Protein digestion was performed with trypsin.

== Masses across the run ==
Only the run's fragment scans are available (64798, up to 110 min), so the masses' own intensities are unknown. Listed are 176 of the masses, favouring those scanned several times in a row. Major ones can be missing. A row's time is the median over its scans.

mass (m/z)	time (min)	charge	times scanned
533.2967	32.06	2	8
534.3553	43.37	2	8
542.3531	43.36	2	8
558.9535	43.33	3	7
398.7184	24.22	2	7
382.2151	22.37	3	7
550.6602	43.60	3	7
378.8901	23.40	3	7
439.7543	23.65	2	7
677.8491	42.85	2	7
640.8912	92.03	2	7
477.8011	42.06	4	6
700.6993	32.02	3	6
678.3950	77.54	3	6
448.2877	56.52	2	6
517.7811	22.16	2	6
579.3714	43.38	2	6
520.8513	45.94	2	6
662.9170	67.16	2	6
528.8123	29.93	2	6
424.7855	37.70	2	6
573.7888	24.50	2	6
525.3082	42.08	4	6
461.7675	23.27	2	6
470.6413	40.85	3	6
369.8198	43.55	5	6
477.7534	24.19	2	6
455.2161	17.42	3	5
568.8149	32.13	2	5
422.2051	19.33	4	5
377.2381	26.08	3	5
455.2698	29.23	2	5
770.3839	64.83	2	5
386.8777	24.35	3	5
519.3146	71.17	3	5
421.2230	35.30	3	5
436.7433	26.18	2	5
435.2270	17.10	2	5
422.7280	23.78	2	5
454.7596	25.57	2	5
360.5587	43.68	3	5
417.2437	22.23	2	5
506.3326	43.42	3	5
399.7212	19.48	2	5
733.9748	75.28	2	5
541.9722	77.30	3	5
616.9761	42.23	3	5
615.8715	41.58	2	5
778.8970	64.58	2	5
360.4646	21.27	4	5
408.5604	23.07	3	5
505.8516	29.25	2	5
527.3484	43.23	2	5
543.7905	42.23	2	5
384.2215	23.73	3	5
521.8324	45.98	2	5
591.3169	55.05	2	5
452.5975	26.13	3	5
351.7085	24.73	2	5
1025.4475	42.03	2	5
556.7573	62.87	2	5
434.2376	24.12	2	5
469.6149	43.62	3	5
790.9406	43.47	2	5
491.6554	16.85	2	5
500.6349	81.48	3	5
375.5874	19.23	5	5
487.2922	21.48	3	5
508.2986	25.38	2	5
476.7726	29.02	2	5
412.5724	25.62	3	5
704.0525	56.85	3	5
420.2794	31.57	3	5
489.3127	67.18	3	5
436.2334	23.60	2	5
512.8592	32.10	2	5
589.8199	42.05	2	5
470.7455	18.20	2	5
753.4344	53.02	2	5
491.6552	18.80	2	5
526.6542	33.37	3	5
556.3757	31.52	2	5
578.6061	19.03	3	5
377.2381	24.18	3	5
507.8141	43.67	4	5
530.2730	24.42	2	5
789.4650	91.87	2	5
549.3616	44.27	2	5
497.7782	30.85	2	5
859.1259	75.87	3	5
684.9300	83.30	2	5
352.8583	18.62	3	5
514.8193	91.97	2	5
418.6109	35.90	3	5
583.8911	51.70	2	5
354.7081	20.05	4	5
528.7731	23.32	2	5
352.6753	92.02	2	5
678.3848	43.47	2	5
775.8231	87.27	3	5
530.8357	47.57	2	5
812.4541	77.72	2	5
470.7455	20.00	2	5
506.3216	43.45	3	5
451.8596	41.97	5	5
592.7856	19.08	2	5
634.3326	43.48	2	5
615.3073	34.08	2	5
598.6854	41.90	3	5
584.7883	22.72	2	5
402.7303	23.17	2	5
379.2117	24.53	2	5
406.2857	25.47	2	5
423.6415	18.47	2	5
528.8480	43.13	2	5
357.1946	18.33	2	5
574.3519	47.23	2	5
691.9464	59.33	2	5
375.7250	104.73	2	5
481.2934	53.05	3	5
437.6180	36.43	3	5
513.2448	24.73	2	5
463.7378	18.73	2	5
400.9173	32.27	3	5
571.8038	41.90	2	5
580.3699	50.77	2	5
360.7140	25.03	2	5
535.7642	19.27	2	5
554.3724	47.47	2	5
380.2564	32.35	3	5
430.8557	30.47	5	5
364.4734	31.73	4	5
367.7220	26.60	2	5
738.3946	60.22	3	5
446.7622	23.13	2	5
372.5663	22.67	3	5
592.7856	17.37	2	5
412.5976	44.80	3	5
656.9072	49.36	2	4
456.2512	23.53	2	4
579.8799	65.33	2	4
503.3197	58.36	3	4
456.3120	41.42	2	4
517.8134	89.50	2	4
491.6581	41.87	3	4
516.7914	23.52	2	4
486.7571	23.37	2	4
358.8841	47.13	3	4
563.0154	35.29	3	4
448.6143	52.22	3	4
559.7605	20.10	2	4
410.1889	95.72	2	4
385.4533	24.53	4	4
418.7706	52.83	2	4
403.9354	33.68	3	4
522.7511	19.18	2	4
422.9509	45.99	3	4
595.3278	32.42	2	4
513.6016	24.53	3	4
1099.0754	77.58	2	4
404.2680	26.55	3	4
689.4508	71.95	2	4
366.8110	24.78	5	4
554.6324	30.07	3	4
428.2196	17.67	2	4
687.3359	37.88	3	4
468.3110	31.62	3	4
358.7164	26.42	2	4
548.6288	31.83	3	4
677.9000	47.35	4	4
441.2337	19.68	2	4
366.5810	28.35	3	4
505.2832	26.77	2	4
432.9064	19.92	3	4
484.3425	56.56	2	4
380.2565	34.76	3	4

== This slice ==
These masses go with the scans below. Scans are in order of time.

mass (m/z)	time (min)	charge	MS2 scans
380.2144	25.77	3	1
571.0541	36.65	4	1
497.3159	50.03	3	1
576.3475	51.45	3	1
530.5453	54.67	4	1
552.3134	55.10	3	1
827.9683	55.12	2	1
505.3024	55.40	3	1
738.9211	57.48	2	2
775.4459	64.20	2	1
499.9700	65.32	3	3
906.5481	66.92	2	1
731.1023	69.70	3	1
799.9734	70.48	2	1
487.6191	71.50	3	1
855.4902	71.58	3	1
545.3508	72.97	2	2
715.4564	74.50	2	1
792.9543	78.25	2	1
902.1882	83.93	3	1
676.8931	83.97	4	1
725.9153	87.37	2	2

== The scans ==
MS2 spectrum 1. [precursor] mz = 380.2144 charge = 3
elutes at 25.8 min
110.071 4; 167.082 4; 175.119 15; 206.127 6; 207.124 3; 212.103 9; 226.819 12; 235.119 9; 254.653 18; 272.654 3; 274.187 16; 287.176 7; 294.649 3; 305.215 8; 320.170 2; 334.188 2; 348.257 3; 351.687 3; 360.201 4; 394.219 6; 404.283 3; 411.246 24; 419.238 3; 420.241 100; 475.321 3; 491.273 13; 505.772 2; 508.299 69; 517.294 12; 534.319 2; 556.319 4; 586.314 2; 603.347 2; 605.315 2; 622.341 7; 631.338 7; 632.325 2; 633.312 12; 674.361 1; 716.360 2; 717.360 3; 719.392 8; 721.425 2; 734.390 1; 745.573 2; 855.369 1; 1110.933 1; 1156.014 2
Sequences that fit:
* (tmtpro)-DPNPHVR, probability 99%
Assigned peaks: H immonium at 110.07, y1 at 175.12, y3^2 at 206.13, internal PH-CO at 207.12, internal PN at 212.10, internal PH at 235.12, y4^2 at 254.65, y2 at 274.19, whole tag at 305.22, internal PHV at 334.19, y6-NH3^2 at 351.69, y6^2 at 360.20, y3-NH3 at 394.22, y3 at 411.25, b1 at 420.24, y4-NH3 at 491.27, y4 at 508.30, b2 at 517.29, a3 at 603.35, y5-NH3 at 605.32, y5 at 622.34, b3 at 631.34, y6 at 719.39

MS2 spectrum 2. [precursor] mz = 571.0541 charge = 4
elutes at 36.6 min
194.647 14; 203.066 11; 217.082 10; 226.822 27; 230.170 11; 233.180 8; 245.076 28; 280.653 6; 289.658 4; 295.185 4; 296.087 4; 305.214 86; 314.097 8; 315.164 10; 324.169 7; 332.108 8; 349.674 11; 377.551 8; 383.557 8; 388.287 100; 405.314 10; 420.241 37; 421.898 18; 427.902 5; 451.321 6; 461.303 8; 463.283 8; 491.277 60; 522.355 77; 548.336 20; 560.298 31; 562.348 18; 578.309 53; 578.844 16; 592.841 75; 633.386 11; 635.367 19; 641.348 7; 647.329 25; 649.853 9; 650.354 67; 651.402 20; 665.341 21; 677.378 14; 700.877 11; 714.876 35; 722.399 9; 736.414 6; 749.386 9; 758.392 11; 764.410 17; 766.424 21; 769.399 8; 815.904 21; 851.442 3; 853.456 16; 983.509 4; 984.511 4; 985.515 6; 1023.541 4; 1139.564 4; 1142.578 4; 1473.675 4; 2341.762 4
Sequences that fit:
* (tmtpro)-DASSSK(tmtpro)DESDEK(tmtpro)A, probability 99%
Assigned peaks: internal SD at 203.07, internal ES at 217.08, internal DE at 245.08, whole tag at 305.21, internal DES-H2O at 314.10, internal DES at 332.11, b1 at 420.24, a2 at 463.28, b2 at 491.28, y2 at 522.36, internal K(tmtpro)D at 548.34, b3-H2O at 560.30, internal EK(tmtpro) at 562.35, b3 at 578.31, b6^2 at 592.84, y3-H2O at 633.39, internal SK(tmtpro)D at 635.37, b7-H2O^2 at 641.35, b4-H2O at 647.33, b7^2 at 650.35, y3 at 651.40, b4 at 665.34, internal K(tmtpro)DE at 677.38, b8^2 at 714.88, internal SSK(tmtpro)D at 722.40, b9^2 at 758.39, internal SK(tmtpro)DE at 764.41, y4 at 766.42, b10^2 at 815.90, y5 at 853.46

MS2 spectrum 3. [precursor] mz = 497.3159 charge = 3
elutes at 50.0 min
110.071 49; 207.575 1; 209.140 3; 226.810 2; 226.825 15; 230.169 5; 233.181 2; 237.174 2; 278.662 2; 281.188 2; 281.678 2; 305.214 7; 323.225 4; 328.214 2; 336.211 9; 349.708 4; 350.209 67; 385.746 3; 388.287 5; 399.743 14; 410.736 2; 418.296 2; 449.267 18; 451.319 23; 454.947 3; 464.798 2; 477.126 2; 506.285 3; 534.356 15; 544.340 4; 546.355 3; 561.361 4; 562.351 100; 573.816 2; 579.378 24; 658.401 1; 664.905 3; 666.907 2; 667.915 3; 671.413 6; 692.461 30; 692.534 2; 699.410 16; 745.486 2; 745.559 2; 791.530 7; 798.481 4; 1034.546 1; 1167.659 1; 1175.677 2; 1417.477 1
Sequences that fit:
* (tmtpro)-GSLHVIQK(tmtpro), probability 99%
Assigned peaks: H immonium at 110.07, y2-NH3^2 at 281.68, whole tag at 305.21, b4^2 at 350.21, b5^2 at 399.74, b2 at 449.27, y1 at 451.32, y5^2 at 464.80, a3 at 534.36, b3-H2O at 544.34, b3 at 562.35, y2 at 579.38, a4 at 671.41, y3 at 692.46, b4 at 699.41, y4 at 791.53, b5 at 798.48

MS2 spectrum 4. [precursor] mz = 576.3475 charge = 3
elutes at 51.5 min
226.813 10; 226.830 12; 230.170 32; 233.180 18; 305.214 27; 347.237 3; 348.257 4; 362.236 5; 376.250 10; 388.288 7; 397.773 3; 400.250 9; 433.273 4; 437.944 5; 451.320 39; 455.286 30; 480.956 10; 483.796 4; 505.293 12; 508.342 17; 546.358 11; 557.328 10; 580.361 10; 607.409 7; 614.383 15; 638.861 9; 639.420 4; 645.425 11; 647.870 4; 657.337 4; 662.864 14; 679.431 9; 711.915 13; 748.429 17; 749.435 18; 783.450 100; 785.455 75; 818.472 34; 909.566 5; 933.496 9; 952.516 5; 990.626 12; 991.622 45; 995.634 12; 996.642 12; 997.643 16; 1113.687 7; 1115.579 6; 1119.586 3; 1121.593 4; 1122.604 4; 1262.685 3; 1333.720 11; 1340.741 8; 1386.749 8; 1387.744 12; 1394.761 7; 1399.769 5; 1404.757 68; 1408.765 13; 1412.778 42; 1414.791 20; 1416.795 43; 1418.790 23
Sequences that fit:
* (tmtpro)-GK(tmtpro)DGFYK(tmtpro), probability 99%
Assigned peaks: whole tag at 305.21, b1 at 362.24, b2^2 at 397.77, y1 at 451.32, b3^2 at 455.29, b4^2 at 483.80, b5^2 at 557.33, y2 at 614.38, b6^2 at 638.86, y4 at 818.47, b3 at 909.57, y5 at 933.50

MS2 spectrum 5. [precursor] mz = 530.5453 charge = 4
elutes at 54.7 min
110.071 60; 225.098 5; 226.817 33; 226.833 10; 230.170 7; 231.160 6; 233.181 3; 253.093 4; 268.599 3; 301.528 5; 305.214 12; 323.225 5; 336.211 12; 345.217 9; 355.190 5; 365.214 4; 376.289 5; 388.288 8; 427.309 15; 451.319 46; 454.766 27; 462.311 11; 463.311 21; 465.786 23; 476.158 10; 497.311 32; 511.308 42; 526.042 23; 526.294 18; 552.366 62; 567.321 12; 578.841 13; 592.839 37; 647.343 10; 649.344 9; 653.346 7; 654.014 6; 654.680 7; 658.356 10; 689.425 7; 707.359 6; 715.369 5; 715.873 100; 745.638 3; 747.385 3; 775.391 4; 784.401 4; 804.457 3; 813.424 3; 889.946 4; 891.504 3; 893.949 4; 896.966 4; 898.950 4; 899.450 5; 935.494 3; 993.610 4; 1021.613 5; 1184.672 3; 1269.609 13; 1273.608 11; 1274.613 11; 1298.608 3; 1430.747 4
Sequences that fit:
* (tmtpro)-RLYGNLYMDHTK(tmtpro), probability 99%
Assigned peaks: H immonium at 110.07, internal DH-CO at 225.10, b1^2 at 231.16, internal DH at 253.09, whole tag at 305.21, y3-H2O^2 at 336.21, y3^2 at 345.22, y1 at 451.32, b5^2 at 454.77, b6^2 at 511.31, p-H2O^4 at 526.04, p-NH3^4 at 526.29, y2 at 552.37, b7^2 at 592.84, b8^2 at 658.36, y3 at 689.43, b9-NH3^2 at 707.36, b9^2 at 715.87, b10-H2O^2 at 775.39, b10^2 at 784.40, y4 at 804.46, b5-NH3 at 891.50, y5 at 935.49, a6 at 993.61, b6 at 1021.61, b7 at 1184.67, b9 at 1430.75

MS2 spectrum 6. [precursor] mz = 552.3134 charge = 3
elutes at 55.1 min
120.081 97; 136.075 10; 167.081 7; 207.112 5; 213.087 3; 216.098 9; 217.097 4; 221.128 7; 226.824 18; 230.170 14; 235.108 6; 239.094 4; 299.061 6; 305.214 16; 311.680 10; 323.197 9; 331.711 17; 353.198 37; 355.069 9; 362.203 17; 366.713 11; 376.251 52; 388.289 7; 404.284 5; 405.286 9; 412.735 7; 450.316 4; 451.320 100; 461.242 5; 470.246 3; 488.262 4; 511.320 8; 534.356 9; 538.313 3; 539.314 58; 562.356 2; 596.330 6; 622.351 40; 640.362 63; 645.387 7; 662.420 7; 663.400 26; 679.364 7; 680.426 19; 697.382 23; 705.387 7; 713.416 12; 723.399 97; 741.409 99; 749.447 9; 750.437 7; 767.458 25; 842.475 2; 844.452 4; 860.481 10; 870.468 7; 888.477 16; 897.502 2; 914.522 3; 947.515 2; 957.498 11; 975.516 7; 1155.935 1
Sequences that fit:
* (tmtpro)-AYTTFSQTK(tmtpro), probability 99%
Assigned peaks: F immonium at 120.08, Y immonium at 136.08, internal FS-CO at 207.11, internal SQ at 216.10, internal FS-H2O at 217.10, internal FS at 235.11, whole tag at 305.21, y3-H2O^2 at 331.71, b1 at 376.25, y1 at 451.32, a2 at 511.32, y2-H2O at 534.36, b2 at 539.31, b3-H2O at 622.35, b3 at 640.36, y3-H2O at 662.42, y3-NH3 at 663.40, y3 at 680.43, a4 at 713.42, b4-H2O at 723.40, b4 at 741.41, y4-H2O at 749.45, y4-NH3 at 750.44, y4 at 767.46, a5 at 860.48, b5-H2O at 870.47, b5 at 888.48, y5-NH3 at 897.50, y5 at 914.52, a6 at 947.52, b6-H2O at 957.50, b6 at 975.52

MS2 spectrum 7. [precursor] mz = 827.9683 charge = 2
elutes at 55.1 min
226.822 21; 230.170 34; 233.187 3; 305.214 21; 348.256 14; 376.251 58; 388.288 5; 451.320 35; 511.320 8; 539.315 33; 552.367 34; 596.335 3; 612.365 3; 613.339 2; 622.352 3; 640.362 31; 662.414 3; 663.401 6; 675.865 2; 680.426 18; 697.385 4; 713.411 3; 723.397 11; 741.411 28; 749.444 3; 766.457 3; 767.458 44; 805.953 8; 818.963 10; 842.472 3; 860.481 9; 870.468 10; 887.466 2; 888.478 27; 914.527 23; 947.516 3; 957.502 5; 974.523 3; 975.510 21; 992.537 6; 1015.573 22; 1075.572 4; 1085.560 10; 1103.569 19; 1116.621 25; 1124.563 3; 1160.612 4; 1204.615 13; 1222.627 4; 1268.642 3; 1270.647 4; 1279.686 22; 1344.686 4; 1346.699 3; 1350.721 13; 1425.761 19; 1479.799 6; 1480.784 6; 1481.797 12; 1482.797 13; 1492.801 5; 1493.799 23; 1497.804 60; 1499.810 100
The same neutral mass as scan 6, in a different charge state and at about the same time. The peaks in common include that scan's b3, b4, b5, b6, y1, y3, y4 and y5.
Sequences that fit:
* (tmtpro)-AYTTFSQTK(tmtpro), probability 99%
Assigned peaks: whole tag at 305.21, a1 at 348.26, b1 at 376.25, y1 at 451.32, a2 at 511.32, b2 at 539.32, y2 at 552.37, a3 at 612.37, b3-H2O at 622.35, b3 at 640.36, y3-H2O at 662.41, y3-NH3 at 663.40, y3 at 680.43, a4 at 713.41, b4-H2O at 723.40, b4 at 741.41, y4-H2O at 749.44, y4 at 767.46, p-H2O^2 at 818.96, a5 at 860.48, b5-H2O at 870.47, b5 at 888.48, y5 at 914.53, a6 at 947.52, b6-H2O at 957.50, b6 at 975.51, y6 at 1015.57, a7 at 1075.57, b7-H2O at 1085.56, b7 at 1103.57, y7 at 1116.62, b8 at 1204.62, y8 at 1279.69

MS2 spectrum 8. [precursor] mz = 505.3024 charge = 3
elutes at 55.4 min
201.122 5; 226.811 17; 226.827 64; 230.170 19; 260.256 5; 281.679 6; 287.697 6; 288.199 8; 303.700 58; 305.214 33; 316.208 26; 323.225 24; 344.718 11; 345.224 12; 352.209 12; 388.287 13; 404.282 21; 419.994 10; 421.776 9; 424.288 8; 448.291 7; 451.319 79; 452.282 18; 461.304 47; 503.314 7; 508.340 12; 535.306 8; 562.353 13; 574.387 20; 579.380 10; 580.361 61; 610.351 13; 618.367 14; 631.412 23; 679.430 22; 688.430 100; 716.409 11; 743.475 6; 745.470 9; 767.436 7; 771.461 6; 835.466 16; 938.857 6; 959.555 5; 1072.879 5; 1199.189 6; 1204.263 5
Sequences that fit:
* (tmtpro)-VGLGGM(ox)VEK(tmtpro), probability 99%
Assigned peaks: y2-H2O^2 at 281.68, whole tag at 305.21, b1 at 404.28, y1 at 451.32, b2 at 461.30, y2-H2O at 562.35, b3 at 574.39, y2 at 580.36, b4 at 631.41, y3 at 679.43, b5 at 688.43, b6 at 835.47

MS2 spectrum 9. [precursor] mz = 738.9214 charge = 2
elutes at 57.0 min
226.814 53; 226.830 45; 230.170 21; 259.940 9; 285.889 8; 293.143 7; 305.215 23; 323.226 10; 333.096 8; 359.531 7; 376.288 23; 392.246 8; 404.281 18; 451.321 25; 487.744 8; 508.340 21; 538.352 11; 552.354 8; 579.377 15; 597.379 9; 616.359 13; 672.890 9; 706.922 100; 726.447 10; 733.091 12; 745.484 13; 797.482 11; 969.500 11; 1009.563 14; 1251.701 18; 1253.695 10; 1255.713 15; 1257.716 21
Sequences that fit:
* (tmtpro)-VM(ox)EAFAGK(tmtpro), probability 99%
Assigned peaks: whole tag at 305.22, a1 at 376.29, b1 at 404.28, y1 at 451.32, y2 at 508.34, y3 at 579.38, b3-CH4SO at 616.36, p-CH4SO^2 at 706.92, y4 at 726.45, y5 at 797.48, b6 at 969.50, y7-CH4SO at 1009.56

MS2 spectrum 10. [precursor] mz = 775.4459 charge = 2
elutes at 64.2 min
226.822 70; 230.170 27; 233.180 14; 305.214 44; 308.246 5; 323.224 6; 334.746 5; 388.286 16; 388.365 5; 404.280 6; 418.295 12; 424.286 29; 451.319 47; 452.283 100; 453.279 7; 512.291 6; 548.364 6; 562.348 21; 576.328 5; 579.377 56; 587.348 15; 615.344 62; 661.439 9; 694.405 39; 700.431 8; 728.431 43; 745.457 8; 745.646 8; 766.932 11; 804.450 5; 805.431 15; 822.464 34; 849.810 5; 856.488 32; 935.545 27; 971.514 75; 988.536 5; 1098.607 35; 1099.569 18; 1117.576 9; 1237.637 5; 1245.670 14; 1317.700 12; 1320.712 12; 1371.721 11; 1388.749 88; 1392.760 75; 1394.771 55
Sequences that fit:
* (tmtpro)-FYLQDQK(tmtpro), probability 99%
Assigned peaks: whole tag at 305.21, a1 at 424.29, y1 at 451.32, b1 at 452.28, y2-NH3 at 562.35, y2 at 579.38, a2 at 587.35, b2 at 615.34, y3 at 694.41, a3 at 700.43, b3 at 728.43, p-NH3^2 at 766.93, y4-H2O at 804.45, y4-NH3 at 805.43, y4 at 822.46, b4 at 856.49, y5 at 935.55, b5 at 971.51, y6 at 1098.61, b6 at 1099.57

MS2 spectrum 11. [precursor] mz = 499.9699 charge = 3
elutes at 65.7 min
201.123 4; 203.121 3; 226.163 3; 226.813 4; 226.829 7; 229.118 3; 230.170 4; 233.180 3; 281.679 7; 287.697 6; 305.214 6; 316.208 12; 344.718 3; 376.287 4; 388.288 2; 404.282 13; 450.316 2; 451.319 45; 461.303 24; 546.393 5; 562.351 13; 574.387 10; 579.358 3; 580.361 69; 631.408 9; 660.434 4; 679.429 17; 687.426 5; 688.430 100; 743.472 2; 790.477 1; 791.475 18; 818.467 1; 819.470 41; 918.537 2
Against scan 8, this peptide measures about 16.00 Da lighter. Shared peaks include scan 8's b1, b2, b3, b4, b5, y1, y2 and y3. Moved by the same mass: that scan's b6 to 819.47.
Sequences that fit:
* (tmtpro)-VGLGGMVEK(tmtpro), probability 99%
Assigned peaks: internal VE-CO at 201.12, y1^2 at 226.16, internal VE at 229.12, y2-H2O^2 at 281.68, whole tag at 305.21, a1 at 376.29, b1 at 404.28, y1 at 451.32, b2 at 461.30, a3 at 546.39, y2-H2O at 562.35, b3 at 574.39, y2 at 580.36, b4 at 631.41, a5 at 660.43, y3 at 679.43, b5 at 688.43, a6 at 791.48, b6 at 819.47, b7 at 918.54

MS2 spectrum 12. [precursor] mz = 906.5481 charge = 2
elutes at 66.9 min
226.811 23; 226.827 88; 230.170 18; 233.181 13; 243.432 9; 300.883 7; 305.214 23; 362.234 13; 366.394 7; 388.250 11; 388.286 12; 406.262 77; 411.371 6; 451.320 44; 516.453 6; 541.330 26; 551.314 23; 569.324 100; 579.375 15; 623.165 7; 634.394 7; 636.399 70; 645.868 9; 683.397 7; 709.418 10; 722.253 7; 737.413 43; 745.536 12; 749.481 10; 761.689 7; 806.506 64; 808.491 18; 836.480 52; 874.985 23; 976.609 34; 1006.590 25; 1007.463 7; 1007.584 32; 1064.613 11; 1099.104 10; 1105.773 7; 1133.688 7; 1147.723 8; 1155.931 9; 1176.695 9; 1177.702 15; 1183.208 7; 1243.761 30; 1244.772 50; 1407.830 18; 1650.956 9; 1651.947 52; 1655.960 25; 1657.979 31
Sequences that fit:
* (tmtpro)-TYPAVAVGIGQK(tmtpro), probability 85%
* (tmtpro)-TYPAVAVGLGQK(tmtpro), probability 15%
Mass alone cannot separate the I and L versions.
Assigned peaks for the first candidate: whole tag at 305.21, b1 at 406.26, y1 at 451.32, a2 at 541.33, b2-H2O at 551.31, b2 at 569.32, y2 at 579.38, y3 at 636.40, a4 at 709.42, b4 at 737.41, y4 at 749.48, y5 at 806.51, a5 at 808.49, b5 at 836.48, y7 at 976.61, b7 at 1006.59, b9 at 1176.70, y10 at 1243.76

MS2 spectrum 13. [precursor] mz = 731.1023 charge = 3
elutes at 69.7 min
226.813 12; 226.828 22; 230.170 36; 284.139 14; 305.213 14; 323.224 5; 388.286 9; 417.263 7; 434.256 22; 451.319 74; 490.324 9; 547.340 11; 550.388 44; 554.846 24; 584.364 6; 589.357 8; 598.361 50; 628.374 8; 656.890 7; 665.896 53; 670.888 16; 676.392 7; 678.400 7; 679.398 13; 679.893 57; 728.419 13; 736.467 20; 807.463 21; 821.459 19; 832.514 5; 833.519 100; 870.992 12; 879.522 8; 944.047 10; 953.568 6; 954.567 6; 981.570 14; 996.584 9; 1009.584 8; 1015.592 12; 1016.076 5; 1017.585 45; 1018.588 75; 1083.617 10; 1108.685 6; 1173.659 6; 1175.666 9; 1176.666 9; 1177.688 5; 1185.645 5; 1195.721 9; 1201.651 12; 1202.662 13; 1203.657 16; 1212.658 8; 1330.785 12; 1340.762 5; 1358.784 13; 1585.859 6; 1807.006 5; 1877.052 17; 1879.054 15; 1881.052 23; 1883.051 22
Sequences that fit:
* (tmtpro)-ELK(tmtpro)ESYPWVK(tmtpro), probability 99%
Assigned peaks: internal PW at 284.14, whole tag at 305.21, y4^2 at 417.26, b1 at 434.26, y1 at 451.32, b3^2 at 490.32, b2 at 547.34, y2 at 550.39, b4^2 at 554.85, b5-H2O^2 at 589.36, b5^2 at 598.36, b6-H2O^2 at 670.89, b6^2 at 679.89, b7^2 at 728.42, y3 at 736.47, b8^2 at 821.46, y4 at 833.52, b9^2 at 870.99, y9^2 at 879.52, y5 at 996.58, y6 at 1083.62, b4 at 1108.69, b5 at 1195.72, y7 at 1212.66, a6 at 1330.79, b6-H2O at 1340.76, b6 at 1358.78

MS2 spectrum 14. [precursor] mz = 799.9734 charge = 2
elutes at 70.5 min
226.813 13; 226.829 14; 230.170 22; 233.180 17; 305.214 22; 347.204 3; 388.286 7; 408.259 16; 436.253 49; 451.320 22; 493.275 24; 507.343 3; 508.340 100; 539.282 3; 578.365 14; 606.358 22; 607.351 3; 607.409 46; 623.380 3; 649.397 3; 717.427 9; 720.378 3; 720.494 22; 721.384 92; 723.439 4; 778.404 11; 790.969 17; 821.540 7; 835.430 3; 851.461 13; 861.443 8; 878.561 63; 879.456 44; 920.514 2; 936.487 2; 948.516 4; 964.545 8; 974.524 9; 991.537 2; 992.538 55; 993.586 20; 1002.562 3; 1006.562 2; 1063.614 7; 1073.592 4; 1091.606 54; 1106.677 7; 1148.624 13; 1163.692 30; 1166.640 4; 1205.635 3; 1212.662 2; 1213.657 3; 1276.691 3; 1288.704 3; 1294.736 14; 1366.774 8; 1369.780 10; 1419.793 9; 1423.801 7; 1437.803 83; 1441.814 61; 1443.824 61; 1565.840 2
Sequences that fit:
* (tmtpro)-MGLDGTLVGK(tmtpro), probability 99%
Assigned peaks: whole tag at 305.21, a1 at 408.26, b1 at 436.25, y1 at 451.32, b2 at 493.28, y2 at 508.34, a3 at 578.37, b3 at 606.36, y3 at 607.41, y4 at 720.49, b4 at 721.38, b5 at 778.40, p-H2O^2 at 790.97, y5 at 821.54, a6 at 851.46, b6-H2O at 861.44, y6 at 878.56, b6 at 879.46, a7 at 964.55, b7-H2O at 974.52, b7 at 992.54, y7 at 993.59, a8 at 1063.61, b8-H2O at 1073.59, b8 at 1091.61, y8 at 1106.68, b9 at 1148.62, y9 at 1163.69

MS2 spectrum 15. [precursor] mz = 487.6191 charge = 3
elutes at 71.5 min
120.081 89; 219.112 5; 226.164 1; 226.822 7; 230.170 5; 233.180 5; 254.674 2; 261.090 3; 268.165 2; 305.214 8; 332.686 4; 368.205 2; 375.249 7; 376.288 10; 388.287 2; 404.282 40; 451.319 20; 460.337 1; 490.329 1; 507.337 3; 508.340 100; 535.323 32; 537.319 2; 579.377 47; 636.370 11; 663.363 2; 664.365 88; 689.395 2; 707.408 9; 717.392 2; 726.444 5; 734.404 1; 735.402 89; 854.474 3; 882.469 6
Against scan 9, this peptide measures about 15.99 Da lighter. Recurring here: scan 9's b1, y1, y2, y3 and y4.
Sequences that fit:
* (tmtpro)-VMEAFAGK(tmtpro), probability 99%
Assigned peaks: F immonium at 120.08, internal AF at 219.11, y1^2 at 226.16, y2^2 at 254.67, internal ME at 261.09, whole tag at 305.21, a1 at 376.29, b1 at 404.28, y1 at 451.32, y2-H2O at 490.33, y2 at 508.34, b2 at 535.32, y3 at 579.38, a3 at 636.37, b3 at 664.37, a4 at 707.41, b4-H2O at 717.39, y4 at 726.44, b4 at 735.40, a5 at 854.47, b5 at 882.47

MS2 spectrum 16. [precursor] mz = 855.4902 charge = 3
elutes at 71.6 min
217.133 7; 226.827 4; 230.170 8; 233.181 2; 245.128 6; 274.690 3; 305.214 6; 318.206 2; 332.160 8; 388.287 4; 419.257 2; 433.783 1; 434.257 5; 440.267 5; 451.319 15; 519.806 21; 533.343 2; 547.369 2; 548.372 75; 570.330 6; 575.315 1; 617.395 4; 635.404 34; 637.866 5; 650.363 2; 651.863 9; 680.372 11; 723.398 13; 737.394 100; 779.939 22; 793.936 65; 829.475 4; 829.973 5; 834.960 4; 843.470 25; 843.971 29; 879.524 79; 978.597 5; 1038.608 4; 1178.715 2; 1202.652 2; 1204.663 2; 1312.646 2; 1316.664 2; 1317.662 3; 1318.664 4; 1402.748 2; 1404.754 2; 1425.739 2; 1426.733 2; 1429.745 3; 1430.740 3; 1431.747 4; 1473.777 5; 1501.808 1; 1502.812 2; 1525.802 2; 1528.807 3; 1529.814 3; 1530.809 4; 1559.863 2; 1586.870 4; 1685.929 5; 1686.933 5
Sequences that fit:
* (tmtpro)-EK(tmtpro)GDTYGNLVPFSPK(tmtpro), probability 99%
Assigned peaks: internal PF-CO at 217.13, internal PF at 245.13, y2^2 at 274.69, whole tag at 305.21, y3^2 at 318.21, internal PFS at 332.16, b2^2 at 433.78, b1 at 434.26, y5^2 at 440.27, y1 at 451.32, b4^2 at 519.81, y2 at 548.37, b5^2 at 570.33, y3-H2O at 617.40, y3 at 635.40, b6^2 at 651.86, b7^2 at 680.37, b8^2 at 737.39, b9^2 at 793.94, b10-NH3^2 at 834.96, b10^2 at 843.47, b10^2 13C at 843.97, y5 at 879.52, y6 at 978.60, b4 at 1038.61, b8 at 1473.78, b9 at 1586.87, b10 at 1685.93, b10 13C at 1686.93

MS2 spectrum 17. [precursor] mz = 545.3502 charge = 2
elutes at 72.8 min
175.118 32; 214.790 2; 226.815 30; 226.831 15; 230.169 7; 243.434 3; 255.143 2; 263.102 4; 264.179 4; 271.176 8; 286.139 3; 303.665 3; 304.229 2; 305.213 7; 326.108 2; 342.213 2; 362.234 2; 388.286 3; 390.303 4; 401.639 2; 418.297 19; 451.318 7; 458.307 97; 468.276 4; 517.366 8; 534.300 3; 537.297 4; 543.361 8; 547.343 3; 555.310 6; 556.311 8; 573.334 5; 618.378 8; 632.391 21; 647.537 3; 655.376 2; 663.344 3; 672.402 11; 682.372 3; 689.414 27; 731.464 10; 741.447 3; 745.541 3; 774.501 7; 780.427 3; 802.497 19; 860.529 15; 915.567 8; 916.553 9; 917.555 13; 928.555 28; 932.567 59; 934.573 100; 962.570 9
Sequences that fit:
* (tmtpro)-IVDGLLR, probability 98%
Assigned peaks: y1 at 175.12, y2-NH3 at 271.18, internal DGL at 286.14, whole tag at 305.21, a1 at 390.30, b1 at 418.30, y4 at 458.31, b2 at 517.37, y5-NH3 at 556.31, y5 at 573.33, b3 at 632.39, y6-NH3 at 655.38, y6 at 672.40, b4 at 689.41, a5 at 774.50, b5 at 802.50

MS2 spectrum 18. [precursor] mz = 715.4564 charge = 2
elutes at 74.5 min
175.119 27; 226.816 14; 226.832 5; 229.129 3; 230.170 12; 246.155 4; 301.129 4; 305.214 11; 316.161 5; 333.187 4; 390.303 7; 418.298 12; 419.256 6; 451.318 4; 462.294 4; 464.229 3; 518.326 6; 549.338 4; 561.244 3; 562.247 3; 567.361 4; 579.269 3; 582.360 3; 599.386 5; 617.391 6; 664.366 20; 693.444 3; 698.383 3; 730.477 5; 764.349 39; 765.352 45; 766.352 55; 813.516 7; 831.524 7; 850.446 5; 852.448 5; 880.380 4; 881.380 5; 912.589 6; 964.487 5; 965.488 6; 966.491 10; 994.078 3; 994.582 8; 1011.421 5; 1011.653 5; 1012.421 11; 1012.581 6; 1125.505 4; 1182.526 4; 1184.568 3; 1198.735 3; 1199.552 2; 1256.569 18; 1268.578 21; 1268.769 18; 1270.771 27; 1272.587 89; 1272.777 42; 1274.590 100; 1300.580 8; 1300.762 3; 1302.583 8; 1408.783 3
Sequences that fit:
* (tmtpro)-NVVLTPTILR, probability 85%
Assigned peaks: y1 at 175.12, whole tag at 305.21, b1 at 419.26, b2 at 518.33, y5-NH3 at 582.36, y5 at 599.39, b3 at 617.39, b4 at 730.48, y7 at 813.52, b5 at 831.52, y8 at 912.59, y9 at 1011.65

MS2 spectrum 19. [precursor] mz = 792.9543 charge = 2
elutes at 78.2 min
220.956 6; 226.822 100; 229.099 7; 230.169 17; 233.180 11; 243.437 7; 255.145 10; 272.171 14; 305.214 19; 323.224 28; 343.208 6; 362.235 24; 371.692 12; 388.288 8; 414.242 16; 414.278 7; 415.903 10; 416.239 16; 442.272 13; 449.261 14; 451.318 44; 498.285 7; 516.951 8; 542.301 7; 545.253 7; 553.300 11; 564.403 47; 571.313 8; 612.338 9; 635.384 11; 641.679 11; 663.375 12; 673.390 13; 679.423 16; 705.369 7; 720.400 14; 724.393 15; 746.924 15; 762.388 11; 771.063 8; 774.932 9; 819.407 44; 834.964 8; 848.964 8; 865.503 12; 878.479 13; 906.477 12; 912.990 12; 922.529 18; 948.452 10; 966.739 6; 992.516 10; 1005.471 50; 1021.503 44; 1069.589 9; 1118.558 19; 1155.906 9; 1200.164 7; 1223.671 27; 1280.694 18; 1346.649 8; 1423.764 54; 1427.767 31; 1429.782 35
Sequences that fit:
* (tmtpro)-GPGFGWDLK(tmtpro), probability 99%
Assigned peaks: whole tag at 305.21, b1 at 362.24, y1 at 451.32, internal PGFGW at 545.25, y2 at 564.40, y8^2 at 612.34, a4 at 635.38, b4 at 663.38, y3 at 679.42, b5 at 720.40, y4 at 865.50, a6 at 878.48, b6 at 906.48, y5 at 922.53, b7 at 1021.50, y6 at 1069.59, y8 at 1223.67

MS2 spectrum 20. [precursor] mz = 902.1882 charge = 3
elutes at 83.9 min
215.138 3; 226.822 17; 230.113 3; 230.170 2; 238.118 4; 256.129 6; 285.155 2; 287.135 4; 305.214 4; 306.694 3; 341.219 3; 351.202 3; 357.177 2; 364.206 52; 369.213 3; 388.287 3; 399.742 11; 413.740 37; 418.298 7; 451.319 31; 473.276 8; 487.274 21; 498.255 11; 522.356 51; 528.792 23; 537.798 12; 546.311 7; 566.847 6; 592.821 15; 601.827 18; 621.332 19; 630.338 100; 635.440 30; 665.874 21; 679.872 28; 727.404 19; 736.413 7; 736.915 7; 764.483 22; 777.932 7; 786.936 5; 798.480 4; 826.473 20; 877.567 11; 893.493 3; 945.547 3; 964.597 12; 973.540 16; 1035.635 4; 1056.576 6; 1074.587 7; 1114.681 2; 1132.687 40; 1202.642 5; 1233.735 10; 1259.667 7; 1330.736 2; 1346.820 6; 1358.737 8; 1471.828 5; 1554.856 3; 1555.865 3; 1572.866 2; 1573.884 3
Sequences that fit:
* (tmtpro)-LGHDVFTQGVITPASLEIAK(tmtpro), probability 99%
Assigned peaks: internal IT at 215.14, internal TQ at 230.11, internal PAS-H2O at 238.12, internal PAS at 256.13, internal QGV at 285.16, internal TQG at 287.14, whole tag at 305.21, b3^2 at 306.69, internal TPAS at 357.18, b4^2 at 364.21, internal PASL at 369.21, b5^2 at 413.74, b1 at 418.30, y1 at 451.32, b6^2 at 487.27, internal PASLE at 498.26, y2 at 522.36, b7-H2O^2 at 528.79, b7^2 at 537.80, y8^2 at 566.85, b8-H2O^2 at 592.82, b8^2 at 601.83, b9-H2O^2 at 621.33, b9^2 at 630.34, y3 at 635.44, b10^2 at 679.87, b4 at 727.40, b11^2 at 736.41, b11^2 13C at 736.92, y4 at 764.48, b12-H2O^2 at 777.93, b12^2 at 786.94, a5 at 798.48, b5 at 826.47, y5 at 877.57, a6 at 945.55, y6 at 964.60, b6 at 973.54, y7 at 1035.64, b7-H2O at 1056.58, b7 at 1074.59, y8-H2O at 1114.68, y8 at 1132.69, b8 at 1202.64, y9 at 1233.74, b9 at 1259.67, a10 at 1330.74, y10 at 1346.82, b10 at 1358.74, b11 at 1471.83, b12-H2O at 1554.86, b12-H2O 13C at 1555.87, b12 at 1572.87

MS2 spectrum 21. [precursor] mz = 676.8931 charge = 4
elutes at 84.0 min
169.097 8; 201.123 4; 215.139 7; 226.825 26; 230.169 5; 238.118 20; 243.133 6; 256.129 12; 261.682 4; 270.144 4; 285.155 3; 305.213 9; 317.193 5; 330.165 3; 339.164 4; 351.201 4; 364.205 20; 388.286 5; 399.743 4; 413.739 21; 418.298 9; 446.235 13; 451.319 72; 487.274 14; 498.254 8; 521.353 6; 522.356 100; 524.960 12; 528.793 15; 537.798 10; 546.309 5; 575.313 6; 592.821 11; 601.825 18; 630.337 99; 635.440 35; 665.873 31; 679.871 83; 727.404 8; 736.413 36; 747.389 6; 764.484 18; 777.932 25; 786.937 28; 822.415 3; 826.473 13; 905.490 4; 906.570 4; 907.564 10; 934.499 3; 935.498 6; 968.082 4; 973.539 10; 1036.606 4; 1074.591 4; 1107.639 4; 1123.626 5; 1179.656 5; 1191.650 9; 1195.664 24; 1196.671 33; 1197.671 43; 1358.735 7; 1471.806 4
The same neutral mass as scan 20, at another charge and at about the same time. Shared peaks include scan 20's b10^2, b11, b11^2, b12^2, y1, y2, y3 and y4.
Sequences that fit:
* (tmtpro)-LGHDVFTQGVITPASLEIAK(tmtpro), probability 99%
Assigned peaks: internal PA at 169.10, internal SL at 201.12, internal IT at 215.14, internal PAS-H2O at 238.12, internal LE at 243.13, internal PAS at 256.13, y2^2 at 261.68, internal TPA at 270.14, internal QGV at 285.16, whole tag at 305.21, internal SLE at 330.17, b4^2 at 364.21, b5^2 at 413.74, b1 at 418.30, y1 at 451.32, b6^2 at 487.27, internal PASLE at 498.25, y2 at 522.36, b7-H2O^2 at 528.79, b7^2 at 537.80, b8-H2O^2 at 592.82, b8^2 at 601.83, b9^2 at 630.34, y3 at 635.44, b10^2 at 679.87, b4 at 727.40, b11^2 at 736.41, y4 at 764.48, b12-H2O^2 at 777.93, b12^2 at 786.94, b5 at 826.47, b15-H2O^2 at 905.49, b6 at 973.54, b7 at 1074.59, b10 at 1358.74, b11 at 1471.81

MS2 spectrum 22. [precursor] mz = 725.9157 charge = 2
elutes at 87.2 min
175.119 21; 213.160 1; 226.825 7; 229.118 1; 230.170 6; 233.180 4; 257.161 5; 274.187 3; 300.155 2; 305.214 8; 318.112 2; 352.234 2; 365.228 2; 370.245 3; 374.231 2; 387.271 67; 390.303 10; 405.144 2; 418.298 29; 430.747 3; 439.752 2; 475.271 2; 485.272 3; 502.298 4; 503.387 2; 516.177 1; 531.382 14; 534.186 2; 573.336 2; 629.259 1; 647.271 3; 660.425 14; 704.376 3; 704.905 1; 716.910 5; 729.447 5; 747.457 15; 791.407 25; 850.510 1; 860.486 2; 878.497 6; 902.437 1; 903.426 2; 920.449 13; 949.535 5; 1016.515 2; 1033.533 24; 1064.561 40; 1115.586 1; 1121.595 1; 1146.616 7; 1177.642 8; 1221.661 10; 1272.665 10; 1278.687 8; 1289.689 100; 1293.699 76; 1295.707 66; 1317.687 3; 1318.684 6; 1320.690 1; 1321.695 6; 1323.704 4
Sequences that fit:
* (tmtpro)-LIESMADLVR, probability 99%
Assigned peaks: y1 at 175.12, internal LV at 213.16, internal DL at 229.12, y2-NH3 at 257.16, y2 at 274.19, internal ADL at 300.16, whole tag at 305.21, internal MAD at 318.11, y3-NH3 at 370.25, y3 at 387.27, a1 at 390.30, internal SMAD at 405.14, b1 at 418.30, y4-NH3 at 485.27, y4 at 502.30, a2 at 503.39, b2 at 531.38, y5 at 573.34, b3 at 660.43, y6 at 704.38, p-H2O^2 at 716.91, b4-H2O at 729.45, b4 at 747.46, y7 at 791.41, b5-H2O at 860.49, b5 at 878.50, y8-H2O at 902.44, y8-NH3 at 903.43, y8 at 920.45, b6 at 949.54, y9-NH3 at 1016.52, y9 at 1033.53, b7 at 1064.56, b8 at 1177.64

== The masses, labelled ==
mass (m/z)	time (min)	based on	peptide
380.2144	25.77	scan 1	(tmtpro)-DPNPHVR
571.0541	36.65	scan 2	(tmtpro)-DASSSK(tmtpro)DESDEK(tmtpro)A
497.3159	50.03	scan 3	(tmtpro)-GSLHVIQK(tmtpro)
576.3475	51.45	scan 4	(tmtpro)-GK(tmtpro)DGFYK(tmtpro)
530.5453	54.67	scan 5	(tmtpro)-RLYGNLYMDHTK(tmtpro)
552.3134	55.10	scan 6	(tmtpro)-AYTTFSQTK(tmtpro)
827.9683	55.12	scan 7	(tmtpro)-AYTTFSQTK(tmtpro)
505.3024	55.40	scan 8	(tmtpro)-VGLGGM(ox)VEK(tmtpro)
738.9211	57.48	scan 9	(tmtpro)-VM(ox)EAFAGK(tmtpro)
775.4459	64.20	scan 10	(tmtpro)-FYLQDQK(tmtpro)
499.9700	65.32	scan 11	(tmtpro)-VGLGGMVEK(tmtpro)
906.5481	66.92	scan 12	(tmtpro)-TYPAVAVGIGQK(tmtpro)
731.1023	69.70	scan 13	(tmtpro)-ELK(tmtpro)ESYPWVK(tmtpro)
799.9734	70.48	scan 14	(tmtpro)-MGLDGTLVGK(tmtpro)
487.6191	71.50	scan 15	(tmtpro)-VMEAFAGK(tmtpro)
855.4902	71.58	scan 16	(tmtpro)-EK(tmtpro)GDTYGNLVPFSPK(tmtpro)
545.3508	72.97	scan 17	(tmtpro)-IVDGLLR
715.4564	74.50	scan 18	(tmtpro)-NVVLTPTILR
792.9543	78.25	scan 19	(tmtpro)-GPGFGWDLK(tmtpro)
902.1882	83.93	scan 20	(tmtpro)-LGHDVFTQGVITPASLEIAK(tmtpro)
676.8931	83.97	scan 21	(tmtpro)-LGHDVFTQGVITPASLEIAK(tmtpro)
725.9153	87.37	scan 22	(tmtpro)-LIESMADLVR